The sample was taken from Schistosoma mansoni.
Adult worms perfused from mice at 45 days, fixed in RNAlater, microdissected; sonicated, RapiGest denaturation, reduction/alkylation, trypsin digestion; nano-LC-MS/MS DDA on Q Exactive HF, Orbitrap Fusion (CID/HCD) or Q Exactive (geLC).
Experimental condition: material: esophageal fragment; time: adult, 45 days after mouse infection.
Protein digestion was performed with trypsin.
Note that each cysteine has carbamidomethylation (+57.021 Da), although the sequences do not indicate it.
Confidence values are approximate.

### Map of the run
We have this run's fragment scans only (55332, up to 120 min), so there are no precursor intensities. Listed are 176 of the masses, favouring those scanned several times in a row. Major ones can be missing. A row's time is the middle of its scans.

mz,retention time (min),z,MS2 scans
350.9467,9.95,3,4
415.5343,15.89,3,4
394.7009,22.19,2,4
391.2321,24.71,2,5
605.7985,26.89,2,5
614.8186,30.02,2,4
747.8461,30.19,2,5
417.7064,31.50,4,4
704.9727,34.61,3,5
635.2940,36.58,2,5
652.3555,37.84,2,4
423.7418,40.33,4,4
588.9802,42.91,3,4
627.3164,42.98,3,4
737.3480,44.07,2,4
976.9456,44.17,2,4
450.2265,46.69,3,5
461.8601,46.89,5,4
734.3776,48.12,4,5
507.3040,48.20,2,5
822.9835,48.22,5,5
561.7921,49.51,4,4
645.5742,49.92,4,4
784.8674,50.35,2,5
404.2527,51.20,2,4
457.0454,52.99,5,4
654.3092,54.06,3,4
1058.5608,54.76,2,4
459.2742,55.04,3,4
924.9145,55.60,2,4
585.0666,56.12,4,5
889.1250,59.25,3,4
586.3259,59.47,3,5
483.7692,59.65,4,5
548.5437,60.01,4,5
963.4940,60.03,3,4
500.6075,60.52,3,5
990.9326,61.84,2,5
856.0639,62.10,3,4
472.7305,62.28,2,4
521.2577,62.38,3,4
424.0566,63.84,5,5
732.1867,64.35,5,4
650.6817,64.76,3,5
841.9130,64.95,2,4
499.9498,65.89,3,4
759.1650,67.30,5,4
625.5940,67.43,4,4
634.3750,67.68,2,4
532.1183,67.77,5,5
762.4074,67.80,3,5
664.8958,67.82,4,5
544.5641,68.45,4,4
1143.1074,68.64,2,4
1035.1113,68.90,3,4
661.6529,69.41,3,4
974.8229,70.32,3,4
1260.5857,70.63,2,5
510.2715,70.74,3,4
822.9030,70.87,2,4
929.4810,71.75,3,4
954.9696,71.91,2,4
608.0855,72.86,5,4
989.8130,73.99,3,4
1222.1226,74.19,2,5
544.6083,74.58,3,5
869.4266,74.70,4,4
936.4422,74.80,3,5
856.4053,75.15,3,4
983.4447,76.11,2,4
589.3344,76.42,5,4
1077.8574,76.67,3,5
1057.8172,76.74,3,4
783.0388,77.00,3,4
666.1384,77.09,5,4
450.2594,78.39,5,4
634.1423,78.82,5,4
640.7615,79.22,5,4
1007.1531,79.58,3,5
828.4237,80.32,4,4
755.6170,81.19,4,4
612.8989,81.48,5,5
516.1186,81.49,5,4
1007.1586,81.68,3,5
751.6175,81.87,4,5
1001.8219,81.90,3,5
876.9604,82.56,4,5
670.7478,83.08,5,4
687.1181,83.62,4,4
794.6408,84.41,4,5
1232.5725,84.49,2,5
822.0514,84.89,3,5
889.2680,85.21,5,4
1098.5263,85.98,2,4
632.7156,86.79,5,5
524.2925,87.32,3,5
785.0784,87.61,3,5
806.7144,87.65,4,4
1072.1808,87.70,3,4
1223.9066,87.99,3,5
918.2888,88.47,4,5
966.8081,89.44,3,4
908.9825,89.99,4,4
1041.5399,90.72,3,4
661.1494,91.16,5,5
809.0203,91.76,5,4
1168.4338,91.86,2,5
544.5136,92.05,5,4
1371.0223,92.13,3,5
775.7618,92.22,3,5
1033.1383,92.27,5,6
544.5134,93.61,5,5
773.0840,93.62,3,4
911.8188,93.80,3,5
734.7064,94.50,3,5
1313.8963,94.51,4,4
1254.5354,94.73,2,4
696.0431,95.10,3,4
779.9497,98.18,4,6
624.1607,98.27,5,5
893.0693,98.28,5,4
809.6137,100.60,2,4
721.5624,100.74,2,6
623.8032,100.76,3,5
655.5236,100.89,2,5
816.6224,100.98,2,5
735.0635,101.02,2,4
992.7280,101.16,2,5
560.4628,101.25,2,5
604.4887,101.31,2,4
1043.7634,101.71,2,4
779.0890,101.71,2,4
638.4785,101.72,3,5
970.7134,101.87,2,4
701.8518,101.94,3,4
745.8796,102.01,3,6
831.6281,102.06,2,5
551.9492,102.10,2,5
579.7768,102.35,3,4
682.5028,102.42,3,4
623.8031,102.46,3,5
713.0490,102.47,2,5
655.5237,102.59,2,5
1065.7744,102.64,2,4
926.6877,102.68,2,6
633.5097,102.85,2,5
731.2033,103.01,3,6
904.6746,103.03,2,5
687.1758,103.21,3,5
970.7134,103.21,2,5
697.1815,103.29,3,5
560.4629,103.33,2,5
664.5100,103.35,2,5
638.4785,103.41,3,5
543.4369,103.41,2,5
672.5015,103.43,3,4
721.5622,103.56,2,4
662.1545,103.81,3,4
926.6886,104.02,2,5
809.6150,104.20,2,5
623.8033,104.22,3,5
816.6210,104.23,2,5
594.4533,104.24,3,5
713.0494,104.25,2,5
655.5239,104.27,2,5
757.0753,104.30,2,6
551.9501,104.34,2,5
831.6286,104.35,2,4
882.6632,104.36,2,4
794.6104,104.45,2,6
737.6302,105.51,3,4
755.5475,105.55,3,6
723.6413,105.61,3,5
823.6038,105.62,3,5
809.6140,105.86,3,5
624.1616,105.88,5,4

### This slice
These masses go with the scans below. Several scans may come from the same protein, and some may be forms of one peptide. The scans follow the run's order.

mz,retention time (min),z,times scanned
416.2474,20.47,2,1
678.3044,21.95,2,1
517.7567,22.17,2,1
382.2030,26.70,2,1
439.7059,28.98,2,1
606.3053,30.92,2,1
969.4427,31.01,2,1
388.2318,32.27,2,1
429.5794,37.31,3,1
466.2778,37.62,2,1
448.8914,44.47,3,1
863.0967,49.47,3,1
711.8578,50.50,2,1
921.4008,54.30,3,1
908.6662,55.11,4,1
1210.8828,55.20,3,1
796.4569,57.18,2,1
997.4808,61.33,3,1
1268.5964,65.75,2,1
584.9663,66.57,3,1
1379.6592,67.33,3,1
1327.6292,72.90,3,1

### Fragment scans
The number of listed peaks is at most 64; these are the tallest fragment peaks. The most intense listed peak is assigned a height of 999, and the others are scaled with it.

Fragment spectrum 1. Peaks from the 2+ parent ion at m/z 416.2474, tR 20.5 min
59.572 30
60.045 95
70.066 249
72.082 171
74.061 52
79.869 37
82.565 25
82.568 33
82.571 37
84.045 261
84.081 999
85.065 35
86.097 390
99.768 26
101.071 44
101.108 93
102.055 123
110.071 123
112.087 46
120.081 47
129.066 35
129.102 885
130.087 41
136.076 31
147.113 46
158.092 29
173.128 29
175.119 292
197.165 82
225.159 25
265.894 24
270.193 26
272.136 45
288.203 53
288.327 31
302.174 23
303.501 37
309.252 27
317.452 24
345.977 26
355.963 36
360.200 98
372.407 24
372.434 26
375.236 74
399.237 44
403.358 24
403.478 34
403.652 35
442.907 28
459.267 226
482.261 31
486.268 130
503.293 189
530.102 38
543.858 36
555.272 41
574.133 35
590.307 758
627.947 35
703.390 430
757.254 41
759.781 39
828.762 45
Suggested sequence: KLMVANR
Probability: 99%
Source protein: Pyruvate carboxylase (A0A3Q0KND4)
Ion assignments: 72.082 = Imm-V, 84.081 = Imm-K-17, 86.097 = Imm-L/I, 101.108 = a1, 112.087 = Imm-R-17, 158.092 = y1-17, 175.119 = y1, 225.159 = b2-17, 272.136 = y2-17, 360.200 = y3, 459.267 = y4, 590.307 = y5, 703.390 = y6
Probably mixed in: RLESQEQSIR, 3+, precursor 415.89. Ions: 270.193 = b2, 288.203 = y2, 375.236 = y3, 399.237 = b3, 486.268 = b4, 503.293 = y4

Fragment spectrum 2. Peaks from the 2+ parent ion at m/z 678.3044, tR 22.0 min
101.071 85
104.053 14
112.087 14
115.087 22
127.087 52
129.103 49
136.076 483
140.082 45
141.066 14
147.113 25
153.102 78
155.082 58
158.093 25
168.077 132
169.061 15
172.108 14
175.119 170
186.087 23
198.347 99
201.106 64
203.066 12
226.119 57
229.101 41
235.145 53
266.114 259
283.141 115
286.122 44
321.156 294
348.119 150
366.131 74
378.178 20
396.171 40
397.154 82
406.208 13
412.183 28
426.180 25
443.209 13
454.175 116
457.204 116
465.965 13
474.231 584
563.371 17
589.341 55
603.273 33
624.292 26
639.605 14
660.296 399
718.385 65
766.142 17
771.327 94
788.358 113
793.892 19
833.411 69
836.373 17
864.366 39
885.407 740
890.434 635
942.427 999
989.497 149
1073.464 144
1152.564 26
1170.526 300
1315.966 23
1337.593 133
Suggested sequence: QGPMGPQGEP(+15.99)GER
Probability: 95%
Source protein: Collagen IV NC1 domain-containing protein (A0A5K4F2I7)
Ion assignments: 101.071 = a1, 104.053 = Imm-M, 112.087 = Imm-R-17, 127.087 = GP-28 internal, 155.082 = GP internal, 158.093 = a2, 168.077 = b2-18, 169.061 = b2-17, 175.119 = y1, 186.087 = b2, 201.106 = PM-28 internal, 226.119 = PQ internal, 229.101 = PM internal, 266.114 = b3-17, 283.141 = b3, 286.122 = GPM internal, 396.171 = b4-18, 397.154 = b4-17, 412.183 = PQGE internal, 443.209 = y8(2+), 454.175 = b5-17, 457.204 = y4-17, 474.231 = y4, 603.273 = y5, 660.296 = y6, 771.327 = y7-17, 788.358 = y7, 864.366 = b9-18, 885.407 = y8, 942.427 = y9, 1073.464 = y10, 1170.526 = y11

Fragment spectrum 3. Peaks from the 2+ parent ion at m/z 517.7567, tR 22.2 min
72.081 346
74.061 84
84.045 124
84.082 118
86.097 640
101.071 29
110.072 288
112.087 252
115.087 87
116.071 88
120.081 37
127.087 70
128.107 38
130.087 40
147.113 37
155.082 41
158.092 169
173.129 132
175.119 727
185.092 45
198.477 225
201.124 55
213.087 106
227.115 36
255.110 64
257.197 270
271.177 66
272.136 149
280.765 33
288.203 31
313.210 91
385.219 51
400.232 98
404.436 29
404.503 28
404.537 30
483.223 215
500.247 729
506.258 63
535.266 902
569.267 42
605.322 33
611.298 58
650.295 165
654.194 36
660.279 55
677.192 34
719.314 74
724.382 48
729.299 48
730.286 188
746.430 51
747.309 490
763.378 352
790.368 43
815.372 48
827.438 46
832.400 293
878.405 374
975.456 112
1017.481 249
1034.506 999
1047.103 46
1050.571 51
Suggested sequence: RDIDCSIR
Probability: 99%
Source protein: Collagen IV NC1 domain-containing protein (A0A5K4F2I7)
Ion assignments: 86.097 = Imm-L/I, 112.087 = Imm-R-17, 158.092 = y1-17, 173.129 = SI-28 internal, 175.119 = y1, 201.124 = SI internal, 255.110 = b2-17, 271.177 = y2-17, 272.136 = b2, 288.203 = y2, 385.219 = b3, 483.223 = b4-17, 500.247 = b4, 535.266 = y4, 650.295 = y5, 660.279 = b5, 719.314 = a6, 729.299 = b6-18, 730.286 = b6-17, 747.309 = b6, 763.378 = y6, 878.405 = y7, 1034.506 = parent

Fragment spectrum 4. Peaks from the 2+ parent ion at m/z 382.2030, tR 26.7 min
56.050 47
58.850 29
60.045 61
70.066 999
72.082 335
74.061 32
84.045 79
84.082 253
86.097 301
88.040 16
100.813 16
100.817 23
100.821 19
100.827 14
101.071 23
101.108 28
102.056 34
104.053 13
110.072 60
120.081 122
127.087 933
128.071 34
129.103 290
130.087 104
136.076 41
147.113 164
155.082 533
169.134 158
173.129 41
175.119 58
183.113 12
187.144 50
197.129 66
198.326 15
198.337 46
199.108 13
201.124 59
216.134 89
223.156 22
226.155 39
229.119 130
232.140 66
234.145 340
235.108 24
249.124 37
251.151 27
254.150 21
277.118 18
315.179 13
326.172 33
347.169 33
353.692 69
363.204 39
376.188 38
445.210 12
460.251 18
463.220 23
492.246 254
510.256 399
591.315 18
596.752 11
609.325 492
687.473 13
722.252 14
Suggested sequence: GPVEFSK
Probability: 99%
Source protein: Pyruvate carboxylase (A0A3Q0KND4)
Ion assignments: 60.045 = Imm-S, 70.066 = Imm-P, 72.082 = Imm-V, 84.045 = Imm-E-18, 84.082 = Imm-K-17, 101.108 = Imm-K, 102.056 = Imm-E, 120.081 = Imm-F, 127.087 = a2, 129.103 = y1-18, 130.087 = y1-17, 147.113 = y1, 155.082 = b2, 169.134 = PV-28 internal, 197.129 = PV internal, 201.124 = VE-28 internal, 216.134 = y2-18, 226.155 = a3, 229.119 = VE internal, 234.145 = y2, 235.108 = FS internal, 249.124 = EF-28 internal, 254.150 = b3, 277.118 = EF internal, 326.172 = PVE internal, 353.692 = y6(2+), 363.204 = y3-18, 376.188 = VEF internal, 463.220 = VEFS internal, 492.246 = y4-18, 510.256 = y4, 591.315 = y5-18, 609.325 = y5

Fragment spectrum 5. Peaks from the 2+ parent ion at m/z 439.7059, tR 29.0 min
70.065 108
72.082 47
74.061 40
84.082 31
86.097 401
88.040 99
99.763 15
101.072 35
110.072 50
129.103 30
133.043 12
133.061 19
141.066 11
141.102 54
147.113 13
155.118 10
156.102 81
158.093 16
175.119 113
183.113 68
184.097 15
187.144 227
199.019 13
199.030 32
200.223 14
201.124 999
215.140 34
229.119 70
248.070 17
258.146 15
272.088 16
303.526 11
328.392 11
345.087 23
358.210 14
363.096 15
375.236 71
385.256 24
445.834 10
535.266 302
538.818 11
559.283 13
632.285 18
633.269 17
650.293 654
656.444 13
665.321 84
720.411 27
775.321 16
Relative to scan 3, this peptide measures about 156.10 Da lighter. Recurring here: scan 3's y1, y4 and y5. Shifted by that mass: scan 3's b3 to 229.119 (b2 here).
Suggested sequence: DIDCSIR
Probability: 95%
Source protein: Collagen IV NC1 domain-containing protein (A0A5K4F2I7)
Ion assignments: 86.097 = Imm-L/I, 88.040 = a1, 133.043 = Imm-C(cam), 158.093 = y1-17, 175.119 = y1, 201.124 = a2, 229.119 = b2, 248.070 = CS internal, 345.087 = DCS-18 internal, 358.210 = y3-17, 363.096 = DCS internal, 375.236 = y3, 535.266 = y4, 632.285 = y5-18, 633.269 = y5-17, 650.293 = y5

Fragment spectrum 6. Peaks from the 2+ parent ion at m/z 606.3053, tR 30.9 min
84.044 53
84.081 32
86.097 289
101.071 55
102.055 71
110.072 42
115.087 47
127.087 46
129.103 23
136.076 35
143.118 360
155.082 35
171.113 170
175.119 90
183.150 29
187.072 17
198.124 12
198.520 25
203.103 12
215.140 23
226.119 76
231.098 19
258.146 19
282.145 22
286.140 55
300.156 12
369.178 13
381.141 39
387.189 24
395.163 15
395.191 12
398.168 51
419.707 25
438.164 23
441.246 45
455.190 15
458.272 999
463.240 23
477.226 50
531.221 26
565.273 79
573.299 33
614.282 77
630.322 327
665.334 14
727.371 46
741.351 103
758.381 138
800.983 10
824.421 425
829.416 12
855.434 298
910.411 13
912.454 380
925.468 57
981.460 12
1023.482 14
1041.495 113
Suggested sequence: GLEGPQGDP(+15.99)GLR
Probability: 70%
Source protein: Collagen IV NC1 domain-containing protein (A0A5K4F2I7), if the peptide is right
Ion assignments: 84.044 = Imm-E-18, 86.097 = Imm-L/I, 101.071 = Imm-Q, 102.055 = Imm-E, 127.087 = GP-28 internal, 143.118 = a2, 155.082 = GP internal, 171.113 = b2, 175.119 = y1, 187.072 = EG internal, 198.124 = PQ-28 internal, 226.119 = PQ internal, 282.145 = b3-18, 300.156 = b3, 398.168 = PQGD internal, 419.707 = y8-17(2+), 441.246 = y4-17, 458.272 = y4, 573.299 = y5, 630.322 = y6, 741.351 = y7-17, 758.381 = y7, 855.434 = y8, 912.454 = y9, 1023.482 = y10-18, 1041.495 = y10

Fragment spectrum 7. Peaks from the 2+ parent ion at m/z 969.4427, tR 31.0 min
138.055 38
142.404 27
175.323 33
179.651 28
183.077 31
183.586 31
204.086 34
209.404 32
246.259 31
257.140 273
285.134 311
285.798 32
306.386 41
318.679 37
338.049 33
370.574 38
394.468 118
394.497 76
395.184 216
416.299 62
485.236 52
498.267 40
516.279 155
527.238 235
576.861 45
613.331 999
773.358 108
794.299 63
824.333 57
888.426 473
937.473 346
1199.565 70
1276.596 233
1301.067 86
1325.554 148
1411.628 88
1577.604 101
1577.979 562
Suggested sequence: HFQNPDTEPVCPPGSQK
Probability: 90%
Source protein: Collagen IV NC1 domain-containing protein (A0A5K4F2I7)
Ion assignments: 257.140 = a2, 285.134 = b2, 395.184 = b3-18, 485.236 = y9(2+), 498.267 = y5-18, 516.279 = y5, 527.238 = b4, 613.331 = y6, 773.358 = y7, 1199.565 = y11, 1325.554 = b11, 1411.628 = y13

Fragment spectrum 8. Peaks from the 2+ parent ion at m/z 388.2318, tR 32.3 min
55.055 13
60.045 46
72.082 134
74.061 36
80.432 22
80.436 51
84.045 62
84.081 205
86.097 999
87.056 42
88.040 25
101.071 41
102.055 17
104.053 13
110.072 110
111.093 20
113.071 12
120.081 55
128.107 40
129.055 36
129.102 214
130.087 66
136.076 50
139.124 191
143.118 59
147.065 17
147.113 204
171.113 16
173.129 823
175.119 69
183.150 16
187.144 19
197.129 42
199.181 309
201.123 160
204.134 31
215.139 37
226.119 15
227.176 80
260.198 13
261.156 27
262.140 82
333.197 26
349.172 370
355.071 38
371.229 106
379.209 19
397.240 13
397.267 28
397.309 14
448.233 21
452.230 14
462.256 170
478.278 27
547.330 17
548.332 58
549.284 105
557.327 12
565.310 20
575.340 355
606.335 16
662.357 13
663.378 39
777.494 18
Suggested sequence: SILISDK
Probability: 90%
Source protein: Pyruvate carboxylase (A0A3Q0KND4)
Ion assignments: 60.045 = a1, 84.081 = Imm-K-17, 86.097 = Imm-L/I, 88.040 = Imm-D, 129.102 = y1-18, 130.087 = y1-17, 147.113 = y1, 173.129 = a2, 199.181 = IL-28 internal, 201.123 = b2, 227.176 = IL internal, 262.140 = y2, 349.172 = y3, 462.256 = y4, 557.327 = y5-18, 575.340 = y5

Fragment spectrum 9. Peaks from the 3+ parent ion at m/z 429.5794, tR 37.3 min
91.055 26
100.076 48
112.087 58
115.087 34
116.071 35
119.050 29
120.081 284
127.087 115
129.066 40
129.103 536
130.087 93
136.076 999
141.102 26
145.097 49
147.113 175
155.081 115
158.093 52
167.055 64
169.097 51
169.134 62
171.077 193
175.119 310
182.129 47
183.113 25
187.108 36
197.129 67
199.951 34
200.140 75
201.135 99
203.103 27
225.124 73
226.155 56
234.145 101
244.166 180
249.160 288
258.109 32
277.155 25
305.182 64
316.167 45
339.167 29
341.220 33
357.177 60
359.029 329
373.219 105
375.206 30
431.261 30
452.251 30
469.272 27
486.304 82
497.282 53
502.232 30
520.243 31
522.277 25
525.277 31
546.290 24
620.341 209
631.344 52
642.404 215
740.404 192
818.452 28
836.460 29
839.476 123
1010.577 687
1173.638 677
Suggested sequence: IYGPVDRLPTR
Probability: 99%
Source protein: Pyruvate carboxylase (A0A3Q0KND4)
Ion assignments: 112.087 = Imm-R-17, 127.087 = GP-28 internal, 136.076 = Imm-Y, 155.081 = GP internal, 158.093 = y1-17, 169.134 = PV-28 internal, 175.119 = y1, 197.129 = PV internal, 249.160 = a2, 277.155 = b2, 316.167 = b3-18, 373.219 = y3, 486.304 = y4, 497.282 = b9-18(2+), 642.404 = y5, 740.404 = y6-17, 839.476 = y7-17, 1010.577 = y9, 1173.638 = y10

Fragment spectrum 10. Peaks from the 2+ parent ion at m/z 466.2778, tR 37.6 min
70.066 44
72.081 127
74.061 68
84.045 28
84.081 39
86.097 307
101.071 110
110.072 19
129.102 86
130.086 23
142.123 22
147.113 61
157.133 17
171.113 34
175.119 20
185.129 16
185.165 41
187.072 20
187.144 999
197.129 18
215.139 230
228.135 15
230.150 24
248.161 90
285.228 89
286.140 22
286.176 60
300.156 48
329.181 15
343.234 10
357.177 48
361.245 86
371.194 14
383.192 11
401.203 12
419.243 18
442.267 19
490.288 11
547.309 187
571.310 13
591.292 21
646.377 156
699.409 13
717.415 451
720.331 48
Suggested sequence: TLAVGELTK
Probability: 99%
Source protein: Pyruvate carboxylase (A0A3Q0KND4)
Ion assignments: 72.081 = Imm-V, 74.061 = a1, 84.045 = Imm-E-18, 84.081 = Imm-K-17, 86.097 = Imm-L/I, 129.102 = y1-18, 130.086 = y1-17, 147.113 = y1, 157.133 = LA-28 internal, 171.113 = AV internal, 185.129 = LA internal, 187.072 = GE internal, 187.144 = a2, 197.129 = b2-18, 215.139 = b2, 228.135 = AVG internal, 230.150 = y2-18, 248.161 = y2, 286.140 = VGE internal, 286.176 = b3, 300.156 = GEL internal, 343.234 = y3-18, 357.177 = AVGE internal, 361.245 = y3, 401.203 = GELT internal, 442.267 = b5, 490.288 = y4, 547.309 = y5, 571.310 = b6, 646.377 = y6, 699.409 = y7-18, 717.415 = y7

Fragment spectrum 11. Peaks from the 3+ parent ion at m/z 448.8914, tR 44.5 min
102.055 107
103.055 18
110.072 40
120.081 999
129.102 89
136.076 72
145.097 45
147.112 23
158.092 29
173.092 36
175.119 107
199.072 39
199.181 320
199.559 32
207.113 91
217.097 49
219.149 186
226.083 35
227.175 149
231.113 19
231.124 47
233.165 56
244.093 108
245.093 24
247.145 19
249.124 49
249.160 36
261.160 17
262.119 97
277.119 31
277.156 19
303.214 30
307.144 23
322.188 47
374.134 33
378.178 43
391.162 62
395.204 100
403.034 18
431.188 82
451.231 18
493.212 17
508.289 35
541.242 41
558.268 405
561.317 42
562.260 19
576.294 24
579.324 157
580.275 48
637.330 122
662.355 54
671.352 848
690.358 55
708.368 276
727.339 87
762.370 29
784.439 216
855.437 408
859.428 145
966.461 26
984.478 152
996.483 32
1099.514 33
Suggested sequence: VFNEFEEFRK
Probability: 99%
Source protein: Pyruvate carboxylase (A0A3Q0KND4)
Ion assignments: 102.055 = Imm-E, 120.081 = Imm-F, 129.102 = y1-18, 147.112 = y1, 219.149 = a2, 247.145 = b2, 303.214 = y2, 391.162 = FNE internal, 561.317 = y4-18, 562.260 = EEFR internal, 579.324 = y4, 690.358 = y5-18, 708.368 = y5, 855.437 = y6, 966.461 = y7-18, 984.478 = y7
Probably mixed in: ILIYYGR, 2+, precursor 449.26. Ions: 175.119 = y1, 227.175 = b2, 395.204 = y3, 558.268 = y4, 671.352 = y5, 784.439 = y6

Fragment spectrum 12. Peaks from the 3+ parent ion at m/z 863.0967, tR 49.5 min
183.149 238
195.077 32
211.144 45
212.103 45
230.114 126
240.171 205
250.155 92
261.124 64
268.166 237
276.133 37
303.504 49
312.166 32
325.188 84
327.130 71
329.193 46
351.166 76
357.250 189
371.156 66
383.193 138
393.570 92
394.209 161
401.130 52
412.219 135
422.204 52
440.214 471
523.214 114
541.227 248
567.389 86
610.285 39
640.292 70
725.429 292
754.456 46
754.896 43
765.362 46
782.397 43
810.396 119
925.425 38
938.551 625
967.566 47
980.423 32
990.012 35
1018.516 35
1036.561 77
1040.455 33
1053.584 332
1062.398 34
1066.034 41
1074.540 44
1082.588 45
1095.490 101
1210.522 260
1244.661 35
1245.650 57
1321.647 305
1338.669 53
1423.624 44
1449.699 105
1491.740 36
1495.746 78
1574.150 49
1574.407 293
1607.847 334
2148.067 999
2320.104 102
Suggested sequence: GPIGDP(+15.99)GPTGDVGLP(+15.99)GDDGRP(+15.99)GLLGPR
Probability: 40%
Source protein: Collagen IV NC1 domain-containing protein (A0A5K4F2I7), if the peptide is right
Ion assignments: 183.149 = PI-28 internal, 211.144 = PI internal, 240.171 = a3, 250.155 = b3-18, 268.166 = b3, 312.166 = y3-17, 325.188 = b4, 329.193 = y3, 371.156 = PTGD internal, 383.193 = PIGD internal, 401.130 = P(+15.99)GDD internal, 412.219 = a5, 422.204 = b5-18, 440.214 = b5, 541.227 = P(+15.99)GPTGD internal, 610.285 = b7, 725.429 = y7, 754.896 = y15(2+), 938.551 = y9, 980.423 = b11, 1036.561 = y10-17, 1053.584 = y10, 1066.034 = y22-17(2+), 1074.540 = y22(2+), 1321.647 = y13-17, 1338.669 = y13, 1491.740 = y15-17, 1607.847 = y16, 2148.067 = y22, 2320.104 = y24

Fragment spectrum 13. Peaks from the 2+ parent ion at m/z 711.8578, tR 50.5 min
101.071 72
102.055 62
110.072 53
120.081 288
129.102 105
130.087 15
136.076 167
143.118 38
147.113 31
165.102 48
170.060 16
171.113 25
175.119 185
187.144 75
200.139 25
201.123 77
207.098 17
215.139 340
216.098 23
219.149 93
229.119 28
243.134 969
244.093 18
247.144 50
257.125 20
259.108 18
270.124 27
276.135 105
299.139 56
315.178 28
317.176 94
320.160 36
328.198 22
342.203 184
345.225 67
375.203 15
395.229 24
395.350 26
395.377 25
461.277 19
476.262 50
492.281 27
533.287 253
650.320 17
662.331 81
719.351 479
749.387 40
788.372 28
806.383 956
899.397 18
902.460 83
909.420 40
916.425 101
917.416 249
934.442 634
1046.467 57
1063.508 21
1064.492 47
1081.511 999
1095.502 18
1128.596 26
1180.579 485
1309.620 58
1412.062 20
Suggested sequence: IEVFQSGEGMGIR
Probability: 99%
Source protein: Pyruvate carboxylase (A0A3Q0KND4)
Ion assignments: 101.071 = Imm-Q, 102.055 = Imm-E, 120.081 = Imm-F, 143.118 = GI-28 internal, 171.113 = GI internal, 175.119 = y1, 201.123 = EV-28 internal, 215.139 = a2, 216.098 = QS internal, 219.149 = VF-28 internal, 229.119 = EV internal, 243.134 = b2, 244.093 = GEG internal, 247.144 = VF internal, 276.135 = FQ internal, 328.198 = y3-17, 342.203 = b3, 345.225 = y3, 375.203 = VFQ internal, 476.262 = y4, 533.287 = y5, 662.331 = y6, 719.351 = y7, 788.372 = y8-18, 806.383 = y8, 916.425 = y9-18, 917.416 = y9-17, 934.442 = y9, 1063.508 = y10-18, 1064.492 = y10-17, 1081.511 = y10, 1180.579 = y11, 1309.620 = y12

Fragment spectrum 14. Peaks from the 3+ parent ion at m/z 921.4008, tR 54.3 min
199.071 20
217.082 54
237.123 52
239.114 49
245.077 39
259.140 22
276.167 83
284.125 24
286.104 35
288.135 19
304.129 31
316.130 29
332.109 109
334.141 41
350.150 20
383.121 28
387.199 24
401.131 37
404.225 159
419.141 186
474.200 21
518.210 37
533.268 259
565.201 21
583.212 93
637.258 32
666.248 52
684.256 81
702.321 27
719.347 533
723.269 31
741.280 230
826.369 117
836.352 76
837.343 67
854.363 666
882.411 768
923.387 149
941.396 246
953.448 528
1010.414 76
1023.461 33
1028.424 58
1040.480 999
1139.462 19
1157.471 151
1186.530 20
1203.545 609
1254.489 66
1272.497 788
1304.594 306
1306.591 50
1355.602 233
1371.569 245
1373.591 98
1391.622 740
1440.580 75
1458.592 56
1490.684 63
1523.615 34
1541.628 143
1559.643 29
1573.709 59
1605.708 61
Suggested sequence: HTDNDTGLSSEDVSTYSAYWEQTR
Probability: 99%
Source protein: Pyruvate carboxylase (A0A3Q0KND4)
Ion assignments: 199.071 = TD-18 internal, 217.082 = TD internal, 239.114 = b2, 245.077 = ED internal, 259.140 = y2-17, 276.167 = y2, 288.135 = WE-28 internal, 316.130 = WE internal, 332.109 = SED internal, 350.150 = YW internal, 387.199 = y3-17, 404.225 = y3, 419.141 = SSED internal, 533.268 = y4, 565.201 = b5-18, 583.212 = b5, 666.248 = b6-18, 684.256 = b6, 702.321 = y5-17, 719.347 = y5, 723.269 = b7-18, 741.280 = b7, 826.369 = a8, 836.352 = b8-18, 837.343 = b8-17, 854.363 = b8, 882.411 = y6, 923.387 = b9-18, 941.396 = b9, 953.448 = y7, 1010.414 = b10-18, 1023.461 = y8-17, 1028.424 = b10, 1040.480 = y8, 1139.462 = b11-18, 1157.471 = b11, 1203.545 = y9, 1254.489 = b12-18, 1272.497 = b12, 1304.594 = y10, 1371.569 = b13, 1391.622 = y11, 1440.580 = b14-18, 1458.592 = b14, 1490.684 = y12, 1541.628 = b15-18, 1559.643 = b15, 1605.708 = y13

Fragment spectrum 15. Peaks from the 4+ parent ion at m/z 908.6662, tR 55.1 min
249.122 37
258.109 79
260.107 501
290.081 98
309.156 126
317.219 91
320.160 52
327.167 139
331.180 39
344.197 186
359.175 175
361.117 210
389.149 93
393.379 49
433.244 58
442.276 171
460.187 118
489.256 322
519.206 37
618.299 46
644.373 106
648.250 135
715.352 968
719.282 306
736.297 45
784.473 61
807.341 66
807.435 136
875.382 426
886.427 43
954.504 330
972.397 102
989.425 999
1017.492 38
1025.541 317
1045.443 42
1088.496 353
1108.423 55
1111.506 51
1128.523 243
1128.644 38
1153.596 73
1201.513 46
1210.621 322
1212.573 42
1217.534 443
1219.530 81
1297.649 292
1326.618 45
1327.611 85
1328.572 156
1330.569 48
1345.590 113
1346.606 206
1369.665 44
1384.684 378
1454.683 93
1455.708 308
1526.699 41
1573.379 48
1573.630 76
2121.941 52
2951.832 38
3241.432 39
Suggested sequence: CVVCEAPTQPYAFHAQANQLQEVNCPEGWAR isolated at M+1
Probability: 85%
Other contenders: CVVCEAPTQPYAFHAQAN(+0.98)QLQEVNCPEGWAR 10%
Deamidation and a 13C precursor both add about 1 Da.
Source protein: Collagen IV NC1 domain-containing protein (A0A5K4F2I7)
Ion assignments (best match): 258.109 = QE internal, 260.107 = b2, 290.081 = CE internal, 309.156 = PTQ-18 internal, 327.167 = PTQ internal, 331.180 = a3, 359.175 = b3, 361.117 = CEA internal, 389.149 = VCE internal, 460.187 = VCEA internal, 489.256 = y4, 519.206 = b4, 618.299 = y5, 648.250 = b5, 715.352 = y6, 719.282 = b6, 875.382 = y7, 972.397 = y8-17, 989.425 = y8, 1045.443 = b9, 1088.496 = y9, 1217.534 = y10, 1328.572 = y11-17, 1345.590 = y11

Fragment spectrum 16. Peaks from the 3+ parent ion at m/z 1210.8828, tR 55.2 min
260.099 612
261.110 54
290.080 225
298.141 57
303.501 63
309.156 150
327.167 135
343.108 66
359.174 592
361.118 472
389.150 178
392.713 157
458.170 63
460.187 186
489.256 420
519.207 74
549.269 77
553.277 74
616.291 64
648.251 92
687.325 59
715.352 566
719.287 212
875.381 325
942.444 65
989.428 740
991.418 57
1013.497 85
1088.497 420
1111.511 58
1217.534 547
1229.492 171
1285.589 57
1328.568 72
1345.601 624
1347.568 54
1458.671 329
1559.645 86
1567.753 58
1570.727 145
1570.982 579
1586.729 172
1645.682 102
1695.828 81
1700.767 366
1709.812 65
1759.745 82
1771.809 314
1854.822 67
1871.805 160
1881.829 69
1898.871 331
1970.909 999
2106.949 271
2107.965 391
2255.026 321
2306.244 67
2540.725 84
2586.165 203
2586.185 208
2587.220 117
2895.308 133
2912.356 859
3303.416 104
Suggested sequence: CVVCEAPTQPYAFHAQANQLQEVNCPEGWAR
Probability: 99%
Source protein: Collagen IV NC1 domain-containing protein (A0A5K4F2I7)
Ion assignments: 290.080 = CE internal, 298.141 = EAP internal, 309.156 = PTQ-18 internal, 327.167 = PTQ internal, 343.108 = CEA-18 internal, 359.174 = b3, 361.118 = CEA internal, 389.150 = VCE internal, 458.170 = CEAP internal, 460.187 = VCEA internal, 489.256 = y4, 519.207 = b4, 616.291 = PYAFH internal, 648.251 = b5, 687.325 = PYAFHA internal, 715.352 = y6, 719.287 = b6, 875.381 = y7, 989.428 = y8, 1088.497 = y9, 1217.534 = y10, 1328.568 = y11-17, 1345.601 = y11, 1458.671 = y12, 1586.729 = y13, 1700.767 = y14, 1771.809 = y15, 1881.829 = y16-18, 1970.909 = y17, 2107.965 = y18, 2255.026 = y19, 2586.185 = y22, 2895.308 = y25-17, 2912.356 = y25

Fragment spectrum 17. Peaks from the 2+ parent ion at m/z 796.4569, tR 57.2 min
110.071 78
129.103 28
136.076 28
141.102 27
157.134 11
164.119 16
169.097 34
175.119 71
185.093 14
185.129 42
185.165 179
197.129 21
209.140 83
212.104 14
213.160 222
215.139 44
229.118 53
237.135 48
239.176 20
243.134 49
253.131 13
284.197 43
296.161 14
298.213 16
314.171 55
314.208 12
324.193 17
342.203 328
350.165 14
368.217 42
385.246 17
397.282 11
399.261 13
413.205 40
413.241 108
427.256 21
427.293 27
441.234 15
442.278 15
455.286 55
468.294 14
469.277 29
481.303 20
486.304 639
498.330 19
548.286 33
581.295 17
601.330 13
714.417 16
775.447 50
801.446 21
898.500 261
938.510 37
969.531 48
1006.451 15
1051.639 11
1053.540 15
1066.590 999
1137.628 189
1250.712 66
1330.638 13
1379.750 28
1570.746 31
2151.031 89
Suggested sequence: LVEIAPAPSLDPTIR
Probability: 99%
Source protein: Pyruvate carboxylase (A0A3Q0KND4)
Ion assignments: 141.102 = AP-28 internal, 157.134 = IA-28 internal, 169.097 = AP internal, 175.119 = y1, 185.093 = PS internal, 185.129 = IA internal, 185.165 = a2, 197.129 = TI-18 internal, 213.160 = b2, 215.139 = TI internal, 229.118 = VE internal, 243.134 = EI internal, 296.161 = EIA-18 internal, 314.171 = EIA internal, 314.208 = a3, 324.193 = b3-18, 342.203 = b3, 413.205 = PSLD internal, 413.241 = VEIA internal, 427.293 = a4, 455.286 = b4, 468.294 = y4-18, 469.277 = y4-17, 486.304 = y4, 581.295 = PAPSLD internal, 601.330 = y5, 714.417 = y6, 801.446 = y7, 898.500 = y8, 969.531 = y9, 1066.590 = y10, 1137.628 = y11, 1250.712 = y12, 1379.750 = y13
Probably mixed in: YPNYDYPINYIR, 2+, precursor 795.88. Ions: 775.447 = y6, 938.510 = y7, 1053.540 = y8, 1330.638 = y10

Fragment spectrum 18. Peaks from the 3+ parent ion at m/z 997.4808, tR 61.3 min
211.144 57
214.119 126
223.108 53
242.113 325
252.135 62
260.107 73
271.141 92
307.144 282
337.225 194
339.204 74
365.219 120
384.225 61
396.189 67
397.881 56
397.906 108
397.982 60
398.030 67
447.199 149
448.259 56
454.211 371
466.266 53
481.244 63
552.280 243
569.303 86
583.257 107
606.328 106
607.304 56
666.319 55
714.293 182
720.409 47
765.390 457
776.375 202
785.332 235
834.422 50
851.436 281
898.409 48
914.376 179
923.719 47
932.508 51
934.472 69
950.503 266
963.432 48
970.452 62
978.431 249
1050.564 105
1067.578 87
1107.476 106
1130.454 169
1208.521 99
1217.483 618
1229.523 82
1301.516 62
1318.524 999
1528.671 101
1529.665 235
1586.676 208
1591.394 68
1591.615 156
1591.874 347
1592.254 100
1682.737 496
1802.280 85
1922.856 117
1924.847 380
Suggested sequence: QAAINANVSVVPGSPGPITSSEEAMEFCK
Probability: 99%
Source protein: Pyruvate carboxylase (A0A3Q0KND4)
Ion assignments: 211.144 = PI internal, 214.119 = NV internal, 242.113 = PGS internal, 252.135 = PGP internal, 271.141 = b3, 307.144 = y2, 365.219 = PGPI internal, 384.225 = b4, 396.189 = PGSPG internal, 454.211 = y3, 466.266 = PGPIT internal, 481.244 = b5-17, 552.280 = b6-17, 569.303 = b6, 583.257 = y4, 666.319 = b7-17, 714.293 = y5, 765.390 = b8-17, 785.332 = y6, 851.436 = b9-18, 914.376 = y7, 950.503 = b10-18, 1050.564 = b11-17, 1067.578 = b11, 1130.454 = y9, 1217.483 = y10, 1301.516 = y11-17, 1318.524 = y11, 1528.671 = y13, 1682.737 = y15

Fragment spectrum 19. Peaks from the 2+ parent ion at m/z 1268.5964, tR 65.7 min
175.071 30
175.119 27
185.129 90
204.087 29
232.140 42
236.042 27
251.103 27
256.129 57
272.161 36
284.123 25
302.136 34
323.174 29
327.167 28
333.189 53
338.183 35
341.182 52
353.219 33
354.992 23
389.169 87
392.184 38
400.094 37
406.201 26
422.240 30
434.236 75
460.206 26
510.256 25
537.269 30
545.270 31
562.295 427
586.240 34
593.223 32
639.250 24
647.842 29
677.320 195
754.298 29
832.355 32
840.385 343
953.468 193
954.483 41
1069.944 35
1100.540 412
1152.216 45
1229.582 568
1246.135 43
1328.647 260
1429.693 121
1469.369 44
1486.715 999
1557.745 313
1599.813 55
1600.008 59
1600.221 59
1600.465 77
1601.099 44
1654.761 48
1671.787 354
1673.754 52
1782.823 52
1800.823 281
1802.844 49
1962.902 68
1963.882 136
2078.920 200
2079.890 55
Suggested sequence: LASSVDYENAGTVEFLYDQTTGR
Probability: 99%
Source protein: Pyruvate carboxylase (A0A3Q0KND4)
Ion assignments: 175.071 = SS internal, 175.119 = y1, 185.129 = b2, 232.140 = y2, 272.161 = b3, 284.123 = SVD-18 internal, 302.136 = SVD internal, 333.189 = y3, 341.182 = b4-18, 389.169 = SSVD internal, 392.184 = LYD internal, 434.236 = y4, 545.270 = y5-17, 562.295 = y5, 677.320 = y6, 840.385 = y7, 953.468 = y8, 1100.540 = y9, 1229.582 = y10, 1328.647 = y11, 1429.693 = y12, 1486.715 = y13, 1557.745 = y14, 1654.761 = y15-17, 1671.787 = y15, 1782.823 = y16-18, 1800.823 = y16, 1963.882 = y17, 2078.920 = y18

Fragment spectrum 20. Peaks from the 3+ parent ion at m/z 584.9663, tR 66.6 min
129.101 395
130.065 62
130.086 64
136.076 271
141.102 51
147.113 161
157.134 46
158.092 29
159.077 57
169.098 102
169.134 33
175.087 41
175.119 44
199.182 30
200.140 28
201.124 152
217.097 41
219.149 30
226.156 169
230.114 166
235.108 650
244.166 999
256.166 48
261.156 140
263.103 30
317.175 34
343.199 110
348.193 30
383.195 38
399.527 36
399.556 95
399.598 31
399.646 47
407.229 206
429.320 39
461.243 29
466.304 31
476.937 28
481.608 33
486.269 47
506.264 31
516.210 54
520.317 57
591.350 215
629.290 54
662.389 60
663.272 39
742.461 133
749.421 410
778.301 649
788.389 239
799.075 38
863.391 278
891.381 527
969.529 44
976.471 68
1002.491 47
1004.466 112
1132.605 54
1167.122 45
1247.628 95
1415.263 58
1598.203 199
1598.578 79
Suggested sequence: DFDERDLLSAALYPK
Probability: 99%
Source protein: Pyruvate carboxylase (A0A3Q0KND4)
Ion assignments: 129.101 = y1-18, 130.086 = y1-17, 136.076 = Imm-Y, 147.113 = y1, 159.077 = SA internal, 201.124 = LS internal, 226.156 = y2-18, 230.114 = SAA internal, 235.108 = a2, 244.166 = y2, 256.166 = AAL internal, 263.103 = b2, 343.199 = LSAA internal, 348.193 = ALY internal, 407.229 = y3, 520.317 = y4, 591.350 = y5, 662.389 = y6, 663.272 = b5, 749.421 = y7, 778.301 = b6, 863.391 = a7, 891.381 = b7, 976.471 = a8, 1004.466 = b8

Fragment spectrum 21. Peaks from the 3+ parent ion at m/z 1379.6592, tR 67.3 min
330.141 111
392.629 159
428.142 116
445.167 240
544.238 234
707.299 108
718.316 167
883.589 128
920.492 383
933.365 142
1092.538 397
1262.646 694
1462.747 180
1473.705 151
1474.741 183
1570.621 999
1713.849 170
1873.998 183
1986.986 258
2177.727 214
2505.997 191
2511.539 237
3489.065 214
Suggested sequence: SGNADVYENQIPGGQYTNLQFQSYSLGLGDQFENVKR
Probability: 90%
Source protein: Pyruvate carboxylase (A0A3Q0KND4)
Ion assignments: 330.141 = b4, 428.142 = b5-17, 445.167 = b5, 544.238 = b6, 707.299 = b7, 920.492 = y7, 933.365 = b9-17, 1092.538 = y9, 1262.646 = y11, 1462.747 = y13, 1473.705 = y26(2+)

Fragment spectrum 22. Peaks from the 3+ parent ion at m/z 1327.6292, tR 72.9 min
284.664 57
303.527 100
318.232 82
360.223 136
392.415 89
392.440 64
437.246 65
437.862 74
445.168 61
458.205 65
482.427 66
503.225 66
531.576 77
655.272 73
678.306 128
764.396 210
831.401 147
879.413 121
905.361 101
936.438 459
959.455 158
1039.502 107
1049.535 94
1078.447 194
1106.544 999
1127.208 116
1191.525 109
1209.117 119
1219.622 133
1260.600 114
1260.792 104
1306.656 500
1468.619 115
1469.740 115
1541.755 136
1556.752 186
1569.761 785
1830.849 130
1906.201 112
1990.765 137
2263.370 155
Against scan 21, the neutral mass is about 156.09 Da lighter. Shared peaks include scan 21's b5. Shifted by that mass: that scan's y7 to 764.396 (y6 here), y9 to 936.438 (y8 here), y11 to 1106.544 (y10 here), y13 to 1306.656 (y12 here).
Suggested sequence: SGNADVYENQIPGGQYTNLQFQSYSLGLGDQFENVK
Probability: 90%
Source protein: Pyruvate carboxylase (A0A3Q0KND4)
Ion assignments: 360.223 = y3, 445.168 = b5, 503.225 = PGGQY internal, 764.396 = y6, 879.413 = y7, 936.438 = y8, 1049.535 = y9, 1078.447 = b10, 1106.544 = y10, 1191.525 = b11, 1219.622 = y11, 1306.656 = y12, 1469.740 = y13, 1556.752 = y14

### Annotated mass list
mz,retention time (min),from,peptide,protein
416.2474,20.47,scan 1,KLMVANR,Pyruvate carboxylase (A0A3Q0KND4)
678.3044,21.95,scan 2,QGPMGPQGEP(+15.99)GER,Collagen IV NC1 domain-containing protein (A0A5K4F2I7)
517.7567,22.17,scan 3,RDIDCSIR,Collagen IV NC1 domain-containing protein (A0A5K4F2I7)
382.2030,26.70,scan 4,GPVEFSK,Pyruvate carboxylase (A0A3Q0KND4)
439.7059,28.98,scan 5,DIDCSIR,Collagen IV NC1 domain-containing protein (A0A5K4F2I7)
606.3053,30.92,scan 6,GLEGPQGDP(+15.99)GLR (uncertain),"Collagen IV NC1 domain-containing protein (A0A5K4F2I7), if the peptide is right"
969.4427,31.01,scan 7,HFQNPDTEPVCPPGSQK,Collagen IV NC1 domain-containing protein (A0A5K4F2I7)
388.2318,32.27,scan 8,SILISDK,Pyruvate carboxylase (A0A3Q0KND4)
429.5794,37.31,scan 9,IYGPVDRLPTR,Pyruvate carboxylase (A0A3Q0KND4)
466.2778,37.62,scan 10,TLAVGELTK,Pyruvate carboxylase (A0A3Q0KND4)
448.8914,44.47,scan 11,VFNEFEEFRK,Pyruvate carboxylase (A0A3Q0KND4)
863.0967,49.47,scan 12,GPIGDP(+15.99)GPTGDVGLP(+15.99)GDDGRP(+15.99)GLLGPR (only a guess),"Collagen IV NC1 domain-containing protein (A0A5K4F2I7), if the peptide is right"
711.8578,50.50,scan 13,IEVFQSGEGMGIR,Pyruvate carboxylase (A0A3Q0KND4)
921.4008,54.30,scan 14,HTDNDTGLSSEDVSTYSAYWEQTR,Pyruvate carboxylase (A0A3Q0KND4)
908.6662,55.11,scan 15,CVVCEAPTQPYAFHAQANQLQEVNCPEGWAR isolated at M+1,Collagen IV NC1 domain-containing protein (A0A5K4F2I7)
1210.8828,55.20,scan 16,CVVCEAPTQPYAFHAQANQLQEVNCPEGWAR,Collagen IV NC1 domain-containing protein (A0A5K4F2I7)
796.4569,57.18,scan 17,LVEIAPAPSLDPTIR,Pyruvate carboxylase (A0A3Q0KND4)
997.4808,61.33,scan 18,QAAINANVSVVPGSPGPITSSEEAMEFCK,Pyruvate carboxylase (A0A3Q0KND4)
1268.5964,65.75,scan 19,LASSVDYENAGTVEFLYDQTTGR,Pyruvate carboxylase (A0A3Q0KND4)
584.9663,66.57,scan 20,DFDERDLLSAALYPK,Pyruvate carboxylase (A0A3Q0KND4)
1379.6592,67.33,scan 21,SGNADVYENQIPGGQYTNLQFQSYSLGLGDQFENVKR,Pyruvate carboxylase (A0A3Q0KND4)
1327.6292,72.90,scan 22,SGNADVYENQIPGGQYTNLQFQSYSLGLGDQFENVK,Pyruvate carboxylase (A0A3Q0KND4)

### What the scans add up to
- Scans 1, 4, 8, 9, 10, 11, 13, 14, 17, 18, 19, 20, 21 and 22: 14 peptides of Pyruvate carboxylase (A0A3Q0KND4). These scans cover residues 46-52, 164-192, 281-295, 305-327, 402-414, 558-564, 828-851, 865-901, 1010-1045, 1071-1079 and 1095-1101 of its 1187 residues.
- Scans 2, 3, 5, 7, 15 and 16: 5 peptides of Collagen IV NC1 domain-containing protein (A0A5K4F2I7). These scans cover residues 48-55, 542-554, 1561-1577 and 1657-1687 of its 1791 residues. Scans 6 and 12 may belong here too.